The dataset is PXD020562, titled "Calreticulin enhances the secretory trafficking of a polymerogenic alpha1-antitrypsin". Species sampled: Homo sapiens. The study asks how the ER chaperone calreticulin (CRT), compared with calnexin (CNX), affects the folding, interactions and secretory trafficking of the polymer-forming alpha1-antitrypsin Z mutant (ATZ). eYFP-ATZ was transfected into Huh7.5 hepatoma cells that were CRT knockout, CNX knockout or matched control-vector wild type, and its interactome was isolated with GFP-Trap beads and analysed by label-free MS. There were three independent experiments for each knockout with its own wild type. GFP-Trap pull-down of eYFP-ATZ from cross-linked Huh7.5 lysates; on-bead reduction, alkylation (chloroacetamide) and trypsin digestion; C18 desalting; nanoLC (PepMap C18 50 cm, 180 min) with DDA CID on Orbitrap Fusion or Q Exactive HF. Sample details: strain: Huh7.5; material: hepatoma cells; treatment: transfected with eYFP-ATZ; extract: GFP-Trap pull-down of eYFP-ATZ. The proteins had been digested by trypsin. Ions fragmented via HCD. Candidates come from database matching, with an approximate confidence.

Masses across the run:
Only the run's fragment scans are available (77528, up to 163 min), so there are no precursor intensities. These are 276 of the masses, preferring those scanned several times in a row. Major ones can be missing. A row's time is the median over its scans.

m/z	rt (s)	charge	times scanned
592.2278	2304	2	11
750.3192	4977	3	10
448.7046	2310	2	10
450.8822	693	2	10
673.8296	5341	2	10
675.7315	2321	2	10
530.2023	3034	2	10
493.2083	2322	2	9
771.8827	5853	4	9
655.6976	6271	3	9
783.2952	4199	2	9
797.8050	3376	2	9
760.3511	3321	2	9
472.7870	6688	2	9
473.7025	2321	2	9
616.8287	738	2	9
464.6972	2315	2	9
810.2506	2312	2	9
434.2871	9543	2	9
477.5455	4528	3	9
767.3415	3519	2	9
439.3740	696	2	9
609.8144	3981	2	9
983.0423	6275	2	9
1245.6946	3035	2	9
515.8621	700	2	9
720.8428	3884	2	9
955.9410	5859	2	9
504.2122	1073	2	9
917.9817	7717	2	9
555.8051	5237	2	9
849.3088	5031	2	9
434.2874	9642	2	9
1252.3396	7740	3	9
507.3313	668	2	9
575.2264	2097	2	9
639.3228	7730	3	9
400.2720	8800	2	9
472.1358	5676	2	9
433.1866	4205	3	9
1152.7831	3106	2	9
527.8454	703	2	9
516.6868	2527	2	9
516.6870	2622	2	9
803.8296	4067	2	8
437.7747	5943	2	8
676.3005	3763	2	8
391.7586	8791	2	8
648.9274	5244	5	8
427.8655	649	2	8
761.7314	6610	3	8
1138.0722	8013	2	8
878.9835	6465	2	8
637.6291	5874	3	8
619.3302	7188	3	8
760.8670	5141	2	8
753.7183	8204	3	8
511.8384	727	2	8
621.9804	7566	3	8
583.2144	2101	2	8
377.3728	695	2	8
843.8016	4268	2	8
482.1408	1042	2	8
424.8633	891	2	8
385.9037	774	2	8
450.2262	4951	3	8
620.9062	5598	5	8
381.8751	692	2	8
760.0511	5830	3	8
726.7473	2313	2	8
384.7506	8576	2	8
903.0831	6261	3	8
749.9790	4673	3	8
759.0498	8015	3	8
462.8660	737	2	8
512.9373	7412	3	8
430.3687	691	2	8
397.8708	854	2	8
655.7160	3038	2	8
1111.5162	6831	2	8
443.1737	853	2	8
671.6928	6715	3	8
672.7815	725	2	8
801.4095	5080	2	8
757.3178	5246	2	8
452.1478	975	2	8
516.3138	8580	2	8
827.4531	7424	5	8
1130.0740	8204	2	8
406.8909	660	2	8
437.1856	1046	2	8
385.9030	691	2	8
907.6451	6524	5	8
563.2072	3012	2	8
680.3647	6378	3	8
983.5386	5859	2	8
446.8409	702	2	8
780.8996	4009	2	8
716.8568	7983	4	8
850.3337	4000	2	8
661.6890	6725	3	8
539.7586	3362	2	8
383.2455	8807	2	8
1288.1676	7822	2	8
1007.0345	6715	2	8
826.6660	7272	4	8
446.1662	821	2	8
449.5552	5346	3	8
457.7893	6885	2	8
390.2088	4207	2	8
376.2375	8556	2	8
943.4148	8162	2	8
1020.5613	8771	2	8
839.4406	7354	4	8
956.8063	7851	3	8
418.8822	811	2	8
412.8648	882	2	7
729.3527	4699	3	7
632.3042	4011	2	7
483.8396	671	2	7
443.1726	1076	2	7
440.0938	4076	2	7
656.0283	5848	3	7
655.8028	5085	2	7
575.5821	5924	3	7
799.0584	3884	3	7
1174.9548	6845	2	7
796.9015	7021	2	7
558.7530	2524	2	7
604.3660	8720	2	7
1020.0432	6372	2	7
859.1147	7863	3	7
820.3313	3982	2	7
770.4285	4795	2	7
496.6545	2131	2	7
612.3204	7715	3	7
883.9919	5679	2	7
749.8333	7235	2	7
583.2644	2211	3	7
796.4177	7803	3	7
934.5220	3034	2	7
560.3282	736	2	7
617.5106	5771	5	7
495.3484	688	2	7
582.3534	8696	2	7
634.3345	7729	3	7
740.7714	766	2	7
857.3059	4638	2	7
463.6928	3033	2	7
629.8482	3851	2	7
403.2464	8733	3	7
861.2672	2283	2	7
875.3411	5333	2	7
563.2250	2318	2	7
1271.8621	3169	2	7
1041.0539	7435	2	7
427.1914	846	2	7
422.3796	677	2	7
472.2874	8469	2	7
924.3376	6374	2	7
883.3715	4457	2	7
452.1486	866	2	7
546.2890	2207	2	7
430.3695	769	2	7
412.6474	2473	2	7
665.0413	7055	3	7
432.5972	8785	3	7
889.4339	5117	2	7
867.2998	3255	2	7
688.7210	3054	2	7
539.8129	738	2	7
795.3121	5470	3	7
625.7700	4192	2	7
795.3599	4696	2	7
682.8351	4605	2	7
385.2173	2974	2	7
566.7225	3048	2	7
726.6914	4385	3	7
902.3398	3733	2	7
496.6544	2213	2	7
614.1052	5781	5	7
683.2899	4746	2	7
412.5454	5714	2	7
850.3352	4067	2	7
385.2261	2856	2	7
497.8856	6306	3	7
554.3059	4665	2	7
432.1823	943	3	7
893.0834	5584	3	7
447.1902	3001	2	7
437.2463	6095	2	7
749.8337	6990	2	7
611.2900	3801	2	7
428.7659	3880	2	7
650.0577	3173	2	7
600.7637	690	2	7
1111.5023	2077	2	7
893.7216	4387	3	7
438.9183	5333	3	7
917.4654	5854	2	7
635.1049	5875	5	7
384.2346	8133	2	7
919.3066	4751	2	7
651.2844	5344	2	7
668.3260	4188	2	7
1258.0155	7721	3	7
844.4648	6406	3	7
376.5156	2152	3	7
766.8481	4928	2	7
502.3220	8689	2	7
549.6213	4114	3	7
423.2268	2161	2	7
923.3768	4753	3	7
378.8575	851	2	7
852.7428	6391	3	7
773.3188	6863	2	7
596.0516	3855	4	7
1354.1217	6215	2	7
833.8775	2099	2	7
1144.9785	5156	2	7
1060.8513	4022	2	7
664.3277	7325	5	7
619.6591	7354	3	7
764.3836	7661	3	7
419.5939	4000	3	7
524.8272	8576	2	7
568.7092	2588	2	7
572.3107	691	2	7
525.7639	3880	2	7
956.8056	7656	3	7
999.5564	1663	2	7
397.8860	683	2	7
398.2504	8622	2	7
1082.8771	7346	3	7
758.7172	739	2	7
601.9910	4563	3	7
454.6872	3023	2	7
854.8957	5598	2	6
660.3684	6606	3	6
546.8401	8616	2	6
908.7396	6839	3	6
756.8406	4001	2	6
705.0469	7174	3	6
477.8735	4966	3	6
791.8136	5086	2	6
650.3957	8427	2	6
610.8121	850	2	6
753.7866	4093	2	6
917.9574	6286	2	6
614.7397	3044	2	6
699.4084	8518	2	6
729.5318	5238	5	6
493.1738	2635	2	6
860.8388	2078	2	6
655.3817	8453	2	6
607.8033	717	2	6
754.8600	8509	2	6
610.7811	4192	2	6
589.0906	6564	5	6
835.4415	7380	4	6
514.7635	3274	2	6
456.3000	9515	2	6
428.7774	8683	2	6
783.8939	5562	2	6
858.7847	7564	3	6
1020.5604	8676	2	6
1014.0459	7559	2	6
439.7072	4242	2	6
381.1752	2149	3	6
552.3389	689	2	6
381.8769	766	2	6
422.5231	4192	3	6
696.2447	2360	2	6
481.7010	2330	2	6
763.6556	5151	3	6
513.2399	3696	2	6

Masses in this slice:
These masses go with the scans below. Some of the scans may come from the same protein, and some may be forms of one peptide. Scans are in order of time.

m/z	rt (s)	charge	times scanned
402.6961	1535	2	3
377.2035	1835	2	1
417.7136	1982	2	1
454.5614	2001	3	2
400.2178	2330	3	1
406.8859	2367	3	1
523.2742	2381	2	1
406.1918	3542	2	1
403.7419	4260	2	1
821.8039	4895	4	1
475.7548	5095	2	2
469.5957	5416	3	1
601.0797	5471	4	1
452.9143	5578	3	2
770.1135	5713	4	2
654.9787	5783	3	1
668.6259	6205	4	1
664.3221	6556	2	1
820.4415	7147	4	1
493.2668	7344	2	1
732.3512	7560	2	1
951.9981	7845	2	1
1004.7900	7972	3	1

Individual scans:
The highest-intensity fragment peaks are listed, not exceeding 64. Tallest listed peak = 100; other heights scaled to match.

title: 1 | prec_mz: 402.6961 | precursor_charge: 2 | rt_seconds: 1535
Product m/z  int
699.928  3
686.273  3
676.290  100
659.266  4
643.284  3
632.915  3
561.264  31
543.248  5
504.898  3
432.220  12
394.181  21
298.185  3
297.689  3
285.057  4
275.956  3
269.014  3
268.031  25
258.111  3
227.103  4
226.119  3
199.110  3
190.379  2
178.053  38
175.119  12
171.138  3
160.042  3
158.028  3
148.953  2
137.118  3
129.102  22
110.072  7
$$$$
Best hit: KDEAGER
Confidence in the match: 0.99
Source protein: Polyamine-modulated factor 1-binding protein 1 (PMFBP1, Q8TBY8)
Labelled peaks:
175.119 y1
432.220 y4
561.264 y5
676.290 y6
543.248 y5-H2O
659.266 y6-NH3
226.119 b2-H2O
227.103 b2-NH3
394.181 prec-NH3²⁺
258.111 EAG internal

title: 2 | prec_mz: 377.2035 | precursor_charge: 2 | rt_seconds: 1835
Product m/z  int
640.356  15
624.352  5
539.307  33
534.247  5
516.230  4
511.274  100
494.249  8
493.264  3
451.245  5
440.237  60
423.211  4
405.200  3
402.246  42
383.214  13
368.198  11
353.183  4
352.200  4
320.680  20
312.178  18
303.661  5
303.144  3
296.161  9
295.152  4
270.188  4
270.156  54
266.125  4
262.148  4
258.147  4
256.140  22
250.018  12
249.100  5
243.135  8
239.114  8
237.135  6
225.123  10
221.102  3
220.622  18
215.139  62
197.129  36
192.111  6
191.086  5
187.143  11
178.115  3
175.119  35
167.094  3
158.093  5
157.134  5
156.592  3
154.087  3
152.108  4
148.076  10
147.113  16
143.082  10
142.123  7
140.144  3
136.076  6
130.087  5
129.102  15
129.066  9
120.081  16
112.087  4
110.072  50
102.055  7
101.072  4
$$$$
Best hit: ELAGAHR
Confidence in the match: 0.99
Source protein: BRCA2 and CDKN1A-interacting protein (BCCIP, Q9P287)
Labelled peaks:
175.119 y1
312.178 y2
383.214 y3
440.237 y4
220.622 y4²⁺
511.274 y5
256.140 y5²⁺
624.352 y6
243.135 b2
158.093 y1-NH3
295.152 y2-NH3
423.211 y4-NH3
494.249 y5-NH3
225.123 b2-H2O
296.161 b3-H2O
353.183 b4-H2O
102.055 a1
215.139 a2
368.198 prec-H2O²⁺
101.072 AG-CO internal
129.066 AG internal
266.125 GAH internal
110.072 imm(H)
112.087 imm(R-NH3)

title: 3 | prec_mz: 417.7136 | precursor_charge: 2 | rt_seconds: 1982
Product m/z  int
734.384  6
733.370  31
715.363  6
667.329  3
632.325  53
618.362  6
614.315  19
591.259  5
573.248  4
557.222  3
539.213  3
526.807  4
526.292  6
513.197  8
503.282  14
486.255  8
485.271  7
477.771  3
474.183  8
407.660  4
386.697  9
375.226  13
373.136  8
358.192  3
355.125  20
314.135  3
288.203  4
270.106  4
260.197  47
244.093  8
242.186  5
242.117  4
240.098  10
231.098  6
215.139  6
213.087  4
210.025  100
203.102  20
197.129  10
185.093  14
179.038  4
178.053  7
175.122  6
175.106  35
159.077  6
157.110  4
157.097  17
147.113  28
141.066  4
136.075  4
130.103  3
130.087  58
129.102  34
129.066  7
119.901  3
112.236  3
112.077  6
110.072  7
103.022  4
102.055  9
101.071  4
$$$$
Best hit: TTEQDLK
Confidence in the match: 0.99
Source protein: TAR DNA-binding protein 43 (TARDBP, Q13148)
Labelled peaks:
147.113 y1
260.197 y2
375.226 y3
503.282 y4
632.325 y5
733.370 y6
203.102 b2
129.102 y1-H2O
130.087 y1-NH3
242.186 y2-H2O
485.271 y4-H2O
486.255 y4-NH3
614.315 y5-H2O
715.363 y6-H2O
185.093 b2-H2O
314.135 b3-H2O
557.222 b5-H2O
175.106 a2
213.087 TE-H2O internal
231.098 TE internal
244.093 QD internal
355.125 EQD-H2O internal
373.136 EQD internal
474.183 TEQD internal
101.071 imm(Q)
102.055 imm(E)

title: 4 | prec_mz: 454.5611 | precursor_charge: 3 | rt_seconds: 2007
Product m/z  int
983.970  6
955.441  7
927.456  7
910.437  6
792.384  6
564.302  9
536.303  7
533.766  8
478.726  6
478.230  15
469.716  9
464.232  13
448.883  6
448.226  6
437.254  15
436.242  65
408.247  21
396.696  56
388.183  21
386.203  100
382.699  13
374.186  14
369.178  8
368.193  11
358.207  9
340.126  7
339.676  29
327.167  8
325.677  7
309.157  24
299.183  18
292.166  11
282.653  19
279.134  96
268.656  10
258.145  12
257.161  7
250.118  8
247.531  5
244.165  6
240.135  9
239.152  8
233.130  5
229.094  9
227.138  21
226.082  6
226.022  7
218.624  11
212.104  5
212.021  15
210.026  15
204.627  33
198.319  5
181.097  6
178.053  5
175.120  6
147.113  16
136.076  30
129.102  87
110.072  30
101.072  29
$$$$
Best hit: R[+28.0313]GGHQNNYKPY
Confidence in the match: 0.85
Alternatives: anything else 0.15
Source protein: Heterogeneous nuclear ribonucleoprotein A/B (HNRNPAB, Q99729)
Labelled peaks:
279.134 y2
299.183 b3
436.242 b4
218.624 b4²⁺
564.302 b5
282.653 b5²⁺
339.676 b6²⁺
792.384 b7
396.696 b7²⁺
955.441 b8
478.230 b8²⁺
388.183 b7-NH3²⁺
469.716 b8-NH3²⁺
533.766 b9-NH3²⁺
408.247 a4
536.303 a5
927.456 a8
448.883 prec-NH3³⁺
229.094 NN internal
292.166 YK internal
101.072 imm(Q)
110.072 imm(H)
136.076 imm(Y)

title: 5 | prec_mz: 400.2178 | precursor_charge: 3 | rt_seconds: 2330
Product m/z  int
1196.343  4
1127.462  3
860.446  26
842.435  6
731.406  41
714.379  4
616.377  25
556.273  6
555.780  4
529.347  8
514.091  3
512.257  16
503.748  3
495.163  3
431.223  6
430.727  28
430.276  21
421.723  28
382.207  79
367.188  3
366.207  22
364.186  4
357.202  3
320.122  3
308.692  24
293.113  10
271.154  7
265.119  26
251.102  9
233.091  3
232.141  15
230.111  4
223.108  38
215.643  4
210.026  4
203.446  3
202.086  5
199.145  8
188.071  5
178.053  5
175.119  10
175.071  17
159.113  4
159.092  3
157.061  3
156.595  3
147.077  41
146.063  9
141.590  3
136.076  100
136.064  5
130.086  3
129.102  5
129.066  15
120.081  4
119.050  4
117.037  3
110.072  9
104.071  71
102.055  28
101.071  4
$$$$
Best hit: no peptide assigned

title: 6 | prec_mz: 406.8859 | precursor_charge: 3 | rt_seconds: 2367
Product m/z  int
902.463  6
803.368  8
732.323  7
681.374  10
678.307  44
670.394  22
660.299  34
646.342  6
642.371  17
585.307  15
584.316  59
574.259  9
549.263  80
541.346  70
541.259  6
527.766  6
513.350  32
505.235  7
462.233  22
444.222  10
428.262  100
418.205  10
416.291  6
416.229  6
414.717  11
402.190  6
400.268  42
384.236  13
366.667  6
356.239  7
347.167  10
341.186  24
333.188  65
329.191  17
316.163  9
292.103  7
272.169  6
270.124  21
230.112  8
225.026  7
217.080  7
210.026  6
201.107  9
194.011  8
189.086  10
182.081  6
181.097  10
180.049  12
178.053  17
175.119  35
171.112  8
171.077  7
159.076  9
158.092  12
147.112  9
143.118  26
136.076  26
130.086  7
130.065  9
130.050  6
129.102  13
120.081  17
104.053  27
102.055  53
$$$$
Best hit: RATVLESEGTR
Confidence in the match: 0.99
Source protein: Stomatin-like protein 2, mitochondrial (STOML2, Q9UJZ1)
Labelled peaks:
175.119 y1
333.188 y3
462.233 y4
549.263 y5
678.307 y6
329.191 b3
428.262 b4
541.346 b5
670.394 b6
158.092 y1-NH3
316.163 y3-NH3
444.222 y4-H2O
660.299 y6-H2O
400.268 a4
513.350 a5
159.076 GT internal
189.086 ES-CO internal
217.080 ES internal
102.055 imm(E)

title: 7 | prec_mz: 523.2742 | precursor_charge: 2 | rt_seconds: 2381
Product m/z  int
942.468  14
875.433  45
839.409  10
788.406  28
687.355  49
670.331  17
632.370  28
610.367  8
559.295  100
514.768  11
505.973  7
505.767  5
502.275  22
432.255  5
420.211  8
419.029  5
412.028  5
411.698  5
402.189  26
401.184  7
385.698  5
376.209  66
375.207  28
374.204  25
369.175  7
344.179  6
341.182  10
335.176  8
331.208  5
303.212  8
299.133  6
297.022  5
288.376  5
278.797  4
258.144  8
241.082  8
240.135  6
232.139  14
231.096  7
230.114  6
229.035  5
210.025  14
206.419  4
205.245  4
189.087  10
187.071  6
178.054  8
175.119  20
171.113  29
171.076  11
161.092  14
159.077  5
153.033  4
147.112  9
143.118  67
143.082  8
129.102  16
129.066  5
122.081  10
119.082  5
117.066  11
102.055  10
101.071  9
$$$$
Best hit: GLSTQGGNVGR
Confidence in the match: 0.99
Source protein: Asialoglycoprotein receptor 1 (ASGR1, P07306)
Labelled peaks:
175.119 y1
232.139 y2
331.208 y3
502.275 y5
559.295 y6
687.355 y7
344.179 y7²⁺
788.406 y8
875.433 y9
171.113 b2
258.144 b3
670.331 y7-NH3
385.698 y8-H2O²⁺
240.135 b3-H2O
341.182 b4-H2O
143.118 a2
514.768 prec-NH3²⁺
161.092 ST-CO internal
171.076 ST-H2O internal
189.087 ST internal
230.114 TQ internal
101.071 imm(Q)

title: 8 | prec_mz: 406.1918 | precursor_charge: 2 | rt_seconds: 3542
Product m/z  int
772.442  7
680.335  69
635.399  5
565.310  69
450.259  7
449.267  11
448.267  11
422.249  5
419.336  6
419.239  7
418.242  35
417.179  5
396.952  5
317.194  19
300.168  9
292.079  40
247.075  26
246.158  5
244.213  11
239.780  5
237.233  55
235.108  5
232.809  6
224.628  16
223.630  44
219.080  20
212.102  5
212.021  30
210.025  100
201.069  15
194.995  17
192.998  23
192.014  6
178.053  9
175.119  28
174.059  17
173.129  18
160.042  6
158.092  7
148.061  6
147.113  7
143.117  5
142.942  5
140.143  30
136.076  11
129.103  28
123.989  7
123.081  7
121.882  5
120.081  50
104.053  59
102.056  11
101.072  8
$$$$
Best hit: MDFTAAR
Confidence in the match: 0.99
Source protein: DnaJ homolog subfamily C member 3 (DNAJC3, Q13217)
Labelled peaks:
175.119 y1
246.158 y2
317.194 y3
418.242 y4
565.310 y5
680.335 y6
247.075 b2
158.092 y1-NH3
300.168 y3-NH3
219.080 a2
104.053 imm(M)
120.081 imm(F)

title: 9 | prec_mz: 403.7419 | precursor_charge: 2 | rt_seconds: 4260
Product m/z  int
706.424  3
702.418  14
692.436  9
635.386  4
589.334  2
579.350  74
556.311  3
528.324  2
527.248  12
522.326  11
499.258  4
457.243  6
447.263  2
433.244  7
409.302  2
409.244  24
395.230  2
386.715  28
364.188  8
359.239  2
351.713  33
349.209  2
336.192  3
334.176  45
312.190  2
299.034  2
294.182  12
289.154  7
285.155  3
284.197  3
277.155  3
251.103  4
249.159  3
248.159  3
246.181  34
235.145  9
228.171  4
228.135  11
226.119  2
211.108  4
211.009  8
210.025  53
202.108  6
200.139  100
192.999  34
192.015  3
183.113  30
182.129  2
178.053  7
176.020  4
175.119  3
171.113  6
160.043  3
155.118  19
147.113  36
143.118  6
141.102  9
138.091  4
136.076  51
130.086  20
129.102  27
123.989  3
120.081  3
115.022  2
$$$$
Best hit: NLGLYVK
Confidence in the match: 0.99
Source protein: Neutral alpha-glucosidase AB (GANAB, Q14697)
Labelled peaks:
147.113 y1
246.181 y2
409.244 y3
522.326 y4
579.350 y5
692.436 y6
228.135 b2
285.155 b3
129.102 y1-H2O
130.086 y1-NH3
228.171 y2-H2O
211.108 b2-NH3
200.139 a2
395.230 prec-NH3²⁺
143.118 LG-CO internal
171.113 LG internal
249.159 LY-CO internal
277.155 LY internal
284.197 LGL internal
334.176 GLY internal
433.244 GLYV internal
447.263 LGLY internal
136.076 imm(Y)

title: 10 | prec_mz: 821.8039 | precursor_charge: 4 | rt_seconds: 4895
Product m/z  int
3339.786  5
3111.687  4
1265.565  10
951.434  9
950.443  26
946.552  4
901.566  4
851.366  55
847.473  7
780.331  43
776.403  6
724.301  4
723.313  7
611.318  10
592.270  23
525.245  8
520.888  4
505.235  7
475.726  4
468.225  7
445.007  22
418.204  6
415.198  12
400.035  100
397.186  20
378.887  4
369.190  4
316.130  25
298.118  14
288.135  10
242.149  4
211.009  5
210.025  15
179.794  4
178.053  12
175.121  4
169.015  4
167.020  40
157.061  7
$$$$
Best hit: unknown

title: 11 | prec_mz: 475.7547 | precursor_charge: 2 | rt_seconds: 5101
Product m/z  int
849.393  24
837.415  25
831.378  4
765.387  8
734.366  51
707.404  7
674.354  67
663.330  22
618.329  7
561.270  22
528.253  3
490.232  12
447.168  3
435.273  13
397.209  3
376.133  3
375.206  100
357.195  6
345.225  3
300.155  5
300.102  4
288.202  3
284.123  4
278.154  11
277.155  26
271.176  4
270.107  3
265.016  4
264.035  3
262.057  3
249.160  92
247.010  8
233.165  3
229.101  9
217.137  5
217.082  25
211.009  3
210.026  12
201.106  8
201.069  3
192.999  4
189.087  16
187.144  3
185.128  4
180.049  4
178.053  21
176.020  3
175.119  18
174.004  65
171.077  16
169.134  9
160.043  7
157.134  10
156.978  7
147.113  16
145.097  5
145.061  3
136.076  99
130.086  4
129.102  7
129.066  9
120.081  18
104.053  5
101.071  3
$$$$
Best hit: LYLADPMK
Confidence in the match: 0.99
Source protein: Signal recognition particle 9 kDa protein (SRP9, P49458)
Labelled peaks:
147.113 y1
278.154 y2
375.206 y3
490.232 y4
561.270 y5
674.354 y6
837.415 y7
277.155 b2
129.102 y1-H2O
130.086 y1-NH3
357.195 y3-H2O
249.160 a2
157.134 LA-CO internal
185.128 LA internal
201.106 PM-CO internal
229.101 PM internal
284.123 ADP internal
300.155 LAD internal
397.209 LADP internal
104.053 imm(M)
136.076 imm(Y)

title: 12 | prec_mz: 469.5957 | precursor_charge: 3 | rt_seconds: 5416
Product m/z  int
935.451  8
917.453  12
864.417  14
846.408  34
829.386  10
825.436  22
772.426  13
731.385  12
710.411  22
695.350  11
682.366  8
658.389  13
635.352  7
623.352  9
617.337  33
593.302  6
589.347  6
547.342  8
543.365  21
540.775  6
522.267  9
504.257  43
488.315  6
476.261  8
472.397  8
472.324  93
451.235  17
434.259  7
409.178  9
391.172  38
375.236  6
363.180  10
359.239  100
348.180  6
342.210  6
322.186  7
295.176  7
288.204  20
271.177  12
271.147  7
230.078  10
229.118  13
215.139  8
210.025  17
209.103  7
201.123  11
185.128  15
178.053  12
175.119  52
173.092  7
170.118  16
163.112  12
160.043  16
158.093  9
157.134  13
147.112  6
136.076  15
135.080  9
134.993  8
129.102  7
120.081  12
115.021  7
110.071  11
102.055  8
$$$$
Best hit: EAAHLLNDALAIR
Confidence in the match: 0.99
Source protein: Kinesin light chain 2 (KLC2, Q9H0B6)
Labelled peaks:
175.119 y1
288.204 y2
359.239 y3
472.324 y4
543.365 y5
658.389 y6
772.426 y7
409.178 b4
522.267 b5
635.352 b6
864.417 b8
935.451 b9
158.093 y1-NH3
271.177 y2-NH3
342.210 y3-NH3
434.259 y8-H2O²⁺
391.172 b4-H2O
504.257 b5-H2O
617.337 b6-H2O
731.385 b7-H2O
846.408 b8-H2O
917.453 b9-H2O
102.055 a1
173.092 a2
157.134 AL-CO internal
185.128 AL internal
209.103 AH internal
230.078 ND internal
322.186 AHL internal
110.071 imm(H)

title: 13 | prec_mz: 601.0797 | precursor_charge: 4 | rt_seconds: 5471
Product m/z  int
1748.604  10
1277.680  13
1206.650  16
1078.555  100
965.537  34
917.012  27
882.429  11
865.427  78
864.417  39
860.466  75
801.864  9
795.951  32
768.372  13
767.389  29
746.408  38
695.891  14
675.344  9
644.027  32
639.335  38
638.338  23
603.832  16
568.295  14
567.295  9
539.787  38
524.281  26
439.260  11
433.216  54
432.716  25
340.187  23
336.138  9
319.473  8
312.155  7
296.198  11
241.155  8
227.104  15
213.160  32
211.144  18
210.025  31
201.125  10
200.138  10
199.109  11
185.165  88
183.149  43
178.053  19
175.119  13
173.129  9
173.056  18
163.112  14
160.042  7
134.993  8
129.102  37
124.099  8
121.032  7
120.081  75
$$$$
Best hit: VLDGSPIEVTLAKPVDKDSYVR
Confidence in the match: 0.99
Source protein: APOBEC1 complementation factor (A1CF, Q9NQ94)
Labelled peaks:
175.119 y1
524.281 y4
882.429 y7
1078.555 y9
539.787 y9²⁺
1206.650 y10
603.832 y10²⁺
1277.680 y11
639.335 y11²⁺
695.891 y12²⁺
746.408 y13²⁺
795.951 y14²⁺
860.466 y15²⁺
917.012 y16²⁺
965.537 y17²⁺
644.027 y17³⁺
213.160 b2
864.417 y7-H2O
432.716 y7-H2O²⁺
185.165 a2
173.056 DG internal
173.129 VT-CO internal
183.149 PI-CO internal
200.138 AK internal
201.125 VT internal
211.144 PI internal
312.155 PVD internal
340.187 PIE internal

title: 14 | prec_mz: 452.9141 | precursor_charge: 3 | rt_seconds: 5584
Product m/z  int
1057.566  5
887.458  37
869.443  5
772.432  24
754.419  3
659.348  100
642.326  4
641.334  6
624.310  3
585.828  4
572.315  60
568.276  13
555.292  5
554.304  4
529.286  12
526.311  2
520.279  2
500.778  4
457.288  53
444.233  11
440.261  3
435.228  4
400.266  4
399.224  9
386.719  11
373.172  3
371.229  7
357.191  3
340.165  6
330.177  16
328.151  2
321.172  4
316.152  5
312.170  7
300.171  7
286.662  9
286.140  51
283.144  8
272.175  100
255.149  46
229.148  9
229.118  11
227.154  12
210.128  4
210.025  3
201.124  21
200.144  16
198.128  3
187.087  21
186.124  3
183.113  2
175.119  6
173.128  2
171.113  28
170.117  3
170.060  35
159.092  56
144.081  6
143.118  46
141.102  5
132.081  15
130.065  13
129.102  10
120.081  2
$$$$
Best hit: AERLDVLEQQR
Confidence in the match: 0.50
Alternatives: AERLDLVEQQR 0.30; anything else 0.20
Source protein: Rab effector Noc2 (RPH3AL, Q9UNE2), if the peptide is right
Labelled peaks, assuming the first:
175.119 y1
772.432 y6
386.719 y6²⁺
887.458 y7
444.233 y7²⁺
500.778 y8²⁺
357.191 b3
754.419 y6-H2O
869.443 y7-H2O
435.228 y7-H2O²⁺
340.165 b3-NH3
568.276 b5-NH3

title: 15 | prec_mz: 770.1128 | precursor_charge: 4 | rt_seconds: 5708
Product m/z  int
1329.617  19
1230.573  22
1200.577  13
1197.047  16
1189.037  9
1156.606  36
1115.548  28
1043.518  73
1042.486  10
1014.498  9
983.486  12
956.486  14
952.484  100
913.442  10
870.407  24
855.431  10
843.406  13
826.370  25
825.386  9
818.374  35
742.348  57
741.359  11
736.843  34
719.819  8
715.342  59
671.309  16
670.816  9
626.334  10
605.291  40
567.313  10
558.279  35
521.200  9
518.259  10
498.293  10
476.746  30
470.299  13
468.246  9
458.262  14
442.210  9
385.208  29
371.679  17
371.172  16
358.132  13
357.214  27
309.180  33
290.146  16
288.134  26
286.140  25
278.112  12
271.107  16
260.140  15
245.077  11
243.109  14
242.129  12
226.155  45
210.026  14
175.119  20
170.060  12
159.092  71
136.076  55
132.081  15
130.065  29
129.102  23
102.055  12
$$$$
Best hit: WTTAPKPTMADELYNQDYPIHSVEDR
Confidence in the match: 0.99
Source protein: Glycine amidinotransferase, mitochondrial (GATM, P50440)
Labelled peaks:
175.119 y1
290.146 y2
518.259 y4
605.291 y5
742.348 y6
371.679 y6²⁺
855.431 y7
952.484 y8
476.746 y8²⁺
1115.548 y9
558.279 y9²⁺
1230.573 y10
736.843 y12²⁺
818.374 y13²⁺
1197.047 y20²⁺
288.134 b2
1014.498 b9
1200.577 b11
1329.617 b12
670.816 y11-H2O²⁺
671.309 y11-NH3²⁺
371.172 b3-H2O
442.210 b4-H2O
260.140 a2
226.155 PK internal
243.109 NQ internal
245.077 DE internal
278.112 YN internal
521.200 YNQD internal
626.334 PKPTMA internal
102.055 imm(E)
136.076 imm(Y)
159.092 imm(W)

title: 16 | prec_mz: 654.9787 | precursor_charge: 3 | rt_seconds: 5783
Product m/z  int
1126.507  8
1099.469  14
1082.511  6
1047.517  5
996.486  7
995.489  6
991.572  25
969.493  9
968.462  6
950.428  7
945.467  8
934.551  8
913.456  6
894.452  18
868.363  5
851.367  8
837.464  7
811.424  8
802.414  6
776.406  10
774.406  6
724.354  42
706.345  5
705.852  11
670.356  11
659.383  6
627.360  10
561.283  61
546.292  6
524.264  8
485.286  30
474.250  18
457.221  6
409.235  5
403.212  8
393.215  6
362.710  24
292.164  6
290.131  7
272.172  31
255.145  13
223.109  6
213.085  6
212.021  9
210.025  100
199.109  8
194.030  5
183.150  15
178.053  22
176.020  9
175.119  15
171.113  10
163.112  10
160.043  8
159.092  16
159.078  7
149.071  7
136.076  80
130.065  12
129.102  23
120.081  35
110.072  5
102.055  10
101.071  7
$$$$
Best hit: YKTPDFESTGLYSAMPR
Confidence in the match: 0.99
Source protein: Glycine amidinotransferase, mitochondrial (GATM, P50440)
Labelled peaks:
175.119 y1
272.172 y2
403.212 y3
474.250 y4
561.283 y5
894.452 y8
292.164 b2
393.215 b3
1126.507 b10
255.145 y2-NH3
457.221 y4-NH3
950.428 b8-H2O
159.078 TG internal
171.113 GL internal
199.109 TP internal
102.055 imm(E)
120.081 imm(F)
136.076 imm(Y)

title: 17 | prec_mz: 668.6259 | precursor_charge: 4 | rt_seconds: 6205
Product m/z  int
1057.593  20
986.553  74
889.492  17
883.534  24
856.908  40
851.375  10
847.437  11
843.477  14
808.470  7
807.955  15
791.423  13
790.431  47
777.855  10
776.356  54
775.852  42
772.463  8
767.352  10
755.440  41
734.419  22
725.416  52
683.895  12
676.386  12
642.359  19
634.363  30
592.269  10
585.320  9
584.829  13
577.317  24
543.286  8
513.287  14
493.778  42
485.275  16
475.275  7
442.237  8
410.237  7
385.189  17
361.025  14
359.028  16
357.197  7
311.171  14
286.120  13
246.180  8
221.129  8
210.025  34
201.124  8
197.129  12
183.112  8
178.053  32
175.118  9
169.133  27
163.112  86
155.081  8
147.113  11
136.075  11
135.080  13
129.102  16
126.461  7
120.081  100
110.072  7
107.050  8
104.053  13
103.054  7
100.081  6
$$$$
Best hit: RVETGVLKPGMVVTFAPVNVTTEVK
Confidence in the match: 0.99
Source protein: Elongation factor 1-alpha 1 (EEF1A1, P68104) (or a close relative)
Labelled peaks:
147.113 y1
246.180 y2
577.317 y5
676.386 y6
790.431 y7
889.492 y8
986.553 y9
493.778 y9²⁺
1057.593 y10
543.286 b5
642.359 b6
755.440 b7
883.534 b8
584.829 b11²⁺
634.363 b12²⁺
683.895 b13²⁺
734.419 b14²⁺
807.955 b15²⁺
843.477 b16²⁺
129.102 y1-H2O
120.081 b2-NH3²⁺
725.416 b14-H2O²⁺
155.081 PG internal
169.133 PV-CO internal
183.112 VT-H2O internal
197.129 PV internal
201.124 VT internal
286.120 PGM internal
311.171 PVN internal
385.189 PGMV internal
410.237 PVNV internal
104.053 imm(M)

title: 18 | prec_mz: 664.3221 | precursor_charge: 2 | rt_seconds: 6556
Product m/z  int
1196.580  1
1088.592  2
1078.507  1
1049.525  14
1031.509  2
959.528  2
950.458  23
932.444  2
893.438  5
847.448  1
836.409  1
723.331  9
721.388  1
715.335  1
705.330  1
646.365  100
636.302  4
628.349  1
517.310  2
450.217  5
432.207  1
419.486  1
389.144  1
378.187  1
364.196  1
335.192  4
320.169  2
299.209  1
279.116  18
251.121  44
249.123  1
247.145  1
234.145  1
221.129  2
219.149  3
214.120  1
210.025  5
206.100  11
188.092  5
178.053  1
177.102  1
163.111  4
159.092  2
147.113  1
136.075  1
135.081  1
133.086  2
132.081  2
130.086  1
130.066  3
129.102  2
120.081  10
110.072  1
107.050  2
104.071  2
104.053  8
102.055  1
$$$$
Best hit: MFVGGLSWDTSK
Confidence in the match: 0.99
Source protein: Heterogeneous nuclear ribonucleoprotein A/B (HNRNPAB, Q99729)
Labelled peaks:
147.113 y1
234.145 y2
335.192 y3
450.217 y4
636.302 y5
723.331 y6
836.409 y7
893.438 y8
950.458 y9
1049.525 y10
279.116 b2
378.187 b3
129.102 y1-H2O
130.086 y1-NH3
432.207 y4-H2O
932.444 y9-H2O
1031.509 y10-H2O
251.121 a2
214.120 VGG internal
219.149 FV-CO internal
247.145 FV internal
389.144 SWD internal
104.053 imm(M)
120.081 imm(F)
159.092 imm(W)

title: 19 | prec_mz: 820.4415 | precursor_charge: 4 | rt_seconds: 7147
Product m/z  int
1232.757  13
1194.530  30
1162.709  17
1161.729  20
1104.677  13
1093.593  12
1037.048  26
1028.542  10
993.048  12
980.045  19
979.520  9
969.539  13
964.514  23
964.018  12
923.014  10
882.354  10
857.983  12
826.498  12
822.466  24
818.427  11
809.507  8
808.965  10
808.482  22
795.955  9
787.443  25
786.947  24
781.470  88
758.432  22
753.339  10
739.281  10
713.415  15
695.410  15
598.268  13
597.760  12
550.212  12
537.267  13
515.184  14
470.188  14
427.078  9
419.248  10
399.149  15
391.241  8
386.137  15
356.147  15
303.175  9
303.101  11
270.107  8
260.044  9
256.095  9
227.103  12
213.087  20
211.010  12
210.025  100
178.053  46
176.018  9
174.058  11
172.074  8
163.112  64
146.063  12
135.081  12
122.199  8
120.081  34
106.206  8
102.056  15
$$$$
Best hit: LTAGLGSLIPEGDAGPDAAGPDAAGPLLPGRPQVK
Confidence in the match: 0.90
Source protein: Carboxypeptidase D (CPD, O75976)
Labelled peaks:
781.470 y7
391.241 y7²⁺
1104.677 y10
1161.729 y11
1232.757 y12
758.432 y15²⁺
786.947 y16²⁺
822.466 y17²⁺
857.983 y18²⁺
964.018 y20²⁺
818.427 y26³⁺
979.520 y31³⁺
713.415 b8
826.498 b9
695.410 b8-H2O
808.482 b9-H2O
270.107 GPD internal
399.149 PEGD internal
470.188 PEGDA internal
102.056 imm(E)
787.443 y16²⁺+i
964.514 y20²⁺+i

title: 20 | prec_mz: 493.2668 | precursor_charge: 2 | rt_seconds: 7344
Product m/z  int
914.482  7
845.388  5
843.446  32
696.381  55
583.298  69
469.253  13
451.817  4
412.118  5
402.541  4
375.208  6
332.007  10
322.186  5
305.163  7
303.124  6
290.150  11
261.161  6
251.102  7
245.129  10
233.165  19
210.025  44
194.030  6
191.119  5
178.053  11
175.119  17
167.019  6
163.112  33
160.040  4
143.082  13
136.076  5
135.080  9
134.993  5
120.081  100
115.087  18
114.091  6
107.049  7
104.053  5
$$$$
Best hit: AAFLNFFR
Confidence in the match: 0.99
Source protein: Alanine--tRNA ligase, mitochondrial (AARS2, Q5JTZ9)
Labelled peaks:
175.119 y1
322.186 y2
469.253 y3
583.298 y4
696.381 y5
843.446 y6
914.482 y7
143.082 b2
290.150 b3
305.163 y2-NH3
115.087 a2
233.165 FL-CO internal
261.161 FL internal
120.081 imm(F)

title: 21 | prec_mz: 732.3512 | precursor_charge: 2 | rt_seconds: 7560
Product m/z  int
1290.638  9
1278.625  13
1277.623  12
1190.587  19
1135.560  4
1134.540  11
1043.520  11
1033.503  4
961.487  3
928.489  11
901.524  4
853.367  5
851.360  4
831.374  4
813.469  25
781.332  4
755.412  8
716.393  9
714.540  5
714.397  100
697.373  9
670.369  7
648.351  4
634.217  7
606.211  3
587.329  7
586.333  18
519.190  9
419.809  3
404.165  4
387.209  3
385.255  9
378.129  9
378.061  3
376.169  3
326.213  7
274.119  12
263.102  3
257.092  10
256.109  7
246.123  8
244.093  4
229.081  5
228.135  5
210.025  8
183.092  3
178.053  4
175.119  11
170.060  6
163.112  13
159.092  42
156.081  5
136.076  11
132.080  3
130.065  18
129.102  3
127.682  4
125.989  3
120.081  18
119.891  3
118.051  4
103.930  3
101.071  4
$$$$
Best hit: WSFDDVPMTPLR
Confidence in the match: 0.99
Source protein: BRCA2 and CDKN1A-interacting protein (BCCIP, Q9P287)
Labelled peaks:
175.119 y1
385.255 y3
714.397 y6
813.469 y7
928.489 y8
1043.520 y9
1190.587 y10
1277.623 y11
274.119 b2
697.373 y6-NH3
256.109 b2-H2O
246.123 a2
263.102 FD internal
378.129 FDD internal
120.081 imm(F)
159.092 imm(W)
1278.625 y11+i

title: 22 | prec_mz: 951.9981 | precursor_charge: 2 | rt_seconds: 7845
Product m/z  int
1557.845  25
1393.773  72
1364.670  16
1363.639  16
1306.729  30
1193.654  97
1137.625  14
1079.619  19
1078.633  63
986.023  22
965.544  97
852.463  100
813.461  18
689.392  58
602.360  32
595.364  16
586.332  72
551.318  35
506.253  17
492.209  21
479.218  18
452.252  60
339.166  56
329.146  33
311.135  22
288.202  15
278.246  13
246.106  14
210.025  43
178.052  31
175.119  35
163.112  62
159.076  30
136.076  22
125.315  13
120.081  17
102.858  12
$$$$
Best hit: SASTYSLDILYSGSGILR
Confidence in the match: 0.99
Source protein: Microsomal triglyceride transfer protein large subunit (MTTP, P55157)
Labelled peaks:
175.119 y1
288.202 y2
602.360 y6
689.392 y7
852.463 y8
965.544 y9
1078.633 y10
1193.654 y11
1306.729 y12
1393.773 y13
159.076 b2
246.106 b3
329.146 b4-H2O
492.209 b5-H2O
136.076 imm(Y)

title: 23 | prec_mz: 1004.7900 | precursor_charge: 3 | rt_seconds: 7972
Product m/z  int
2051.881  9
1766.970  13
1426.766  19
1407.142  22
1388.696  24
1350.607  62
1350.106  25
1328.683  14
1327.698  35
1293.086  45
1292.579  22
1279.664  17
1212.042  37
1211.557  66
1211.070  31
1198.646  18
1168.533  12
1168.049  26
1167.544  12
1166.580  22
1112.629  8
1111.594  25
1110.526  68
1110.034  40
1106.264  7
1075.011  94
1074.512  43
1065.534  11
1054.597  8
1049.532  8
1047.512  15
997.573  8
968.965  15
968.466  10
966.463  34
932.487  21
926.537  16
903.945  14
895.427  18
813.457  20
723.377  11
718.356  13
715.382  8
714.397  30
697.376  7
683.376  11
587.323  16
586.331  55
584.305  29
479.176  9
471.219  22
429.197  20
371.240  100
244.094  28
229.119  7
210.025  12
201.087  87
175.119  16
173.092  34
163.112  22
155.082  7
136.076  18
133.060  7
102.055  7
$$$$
Best hit: AEIDYSDAPDEFRDPLMDTLMTDPVR
Confidence in the match: 0.99
Source protein: Ubiquitin conjugation factor E4 B (UBE4B, O95155)
Labelled peaks:
175.119 y1
371.240 y3
587.323 y5
718.356 y6
932.487 y8
1047.512 y9
1388.696 y12
903.945 y15²⁺
968.466 y16²⁺
1074.512 y18²⁺
1110.034 y19²⁺
1167.544 y20²⁺
1211.070 y21²⁺
1292.579 y22²⁺
1350.106 y23²⁺
201.087 b2
429.197 b4
895.427 y15-NH3²⁺
173.092 a2
102.055 imm(E)
136.076 imm(Y)
968.965 y16²⁺+i
1075.011 y18²⁺+i
1110.526 y19²⁺+i
1168.049 y20²⁺+i
1293.086 y22²⁺+i
1350.607 y23²⁺+i

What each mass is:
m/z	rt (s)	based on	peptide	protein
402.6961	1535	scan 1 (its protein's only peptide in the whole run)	KDEAGER	PMFBP1 (rests on one peptide)
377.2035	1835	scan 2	ELAGAHR	BCCIP
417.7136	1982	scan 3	TTEQDLK	TARDBP
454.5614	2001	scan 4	R[+28.0313]GGHQNNYKPY	HNRNPAB
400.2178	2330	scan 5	unassigned	-
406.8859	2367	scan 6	RATVLESEGTR	STOML2
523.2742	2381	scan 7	GLSTQGGNVGR	ASGR1
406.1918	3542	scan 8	MDFTAAR	DNAJC3
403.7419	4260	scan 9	NLGLYVK	GANAB
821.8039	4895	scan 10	unassigned	-
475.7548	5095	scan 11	LYLADPMK	SRP9
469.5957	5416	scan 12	EAAHLLNDALAIR	KLC2
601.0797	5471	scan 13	VLDGSPIEVTLAKPVDKDSYVR	A1CF
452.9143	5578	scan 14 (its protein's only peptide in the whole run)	AERLDVLEQQR (only a guess)	RPH3AL, if the peptide is right (rests on one peptide)
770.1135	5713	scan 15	WTTAPKPTMADELYNQDYPIHSVEDR	GATM
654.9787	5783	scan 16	YKTPDFESTGLYSAMPR	GATM
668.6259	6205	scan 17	RVETGVLKPGMVVTFAPVNVTTEVK	EEF1A1 (or a close relative)
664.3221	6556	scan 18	MFVGGLSWDTSK	HNRNPAB
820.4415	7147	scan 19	LTAGLGSLIPEGDAGPDAAGPDAAGPLLPGRPQVK	CPD
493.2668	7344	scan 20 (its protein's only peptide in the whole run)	AAFLNFFR	AARS2 (rests on one peptide)
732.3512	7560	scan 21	WSFDDVPMTPLR	BCCIP
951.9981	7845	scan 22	SASTYSLDILYSGSGILR	MTTP
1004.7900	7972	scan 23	AEIDYSDAPDEFRDPLMDTLMTDPVR	UBE4B

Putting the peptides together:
- Scans 2 and 21: 2 peptides of BRCA2 and CDKN1A-interacting protein (BCCIP, Q9P287). These scans cover residues 202-208 and 280-291 of its 314 residues.
- Scans 4 and 18: 2 peptides of Heterogeneous nuclear ribonucleoprotein A/B (HNRNPAB, Q99729). These scans cover residues 71-82 and 322-332 of its 332 residues.
- Scans 15 and 16: 2 peptides of Glycine amidinotransferase, mitochondrial (GATM, P50440). These scans cover residues 153-169 and 210-235 of its 423 residues.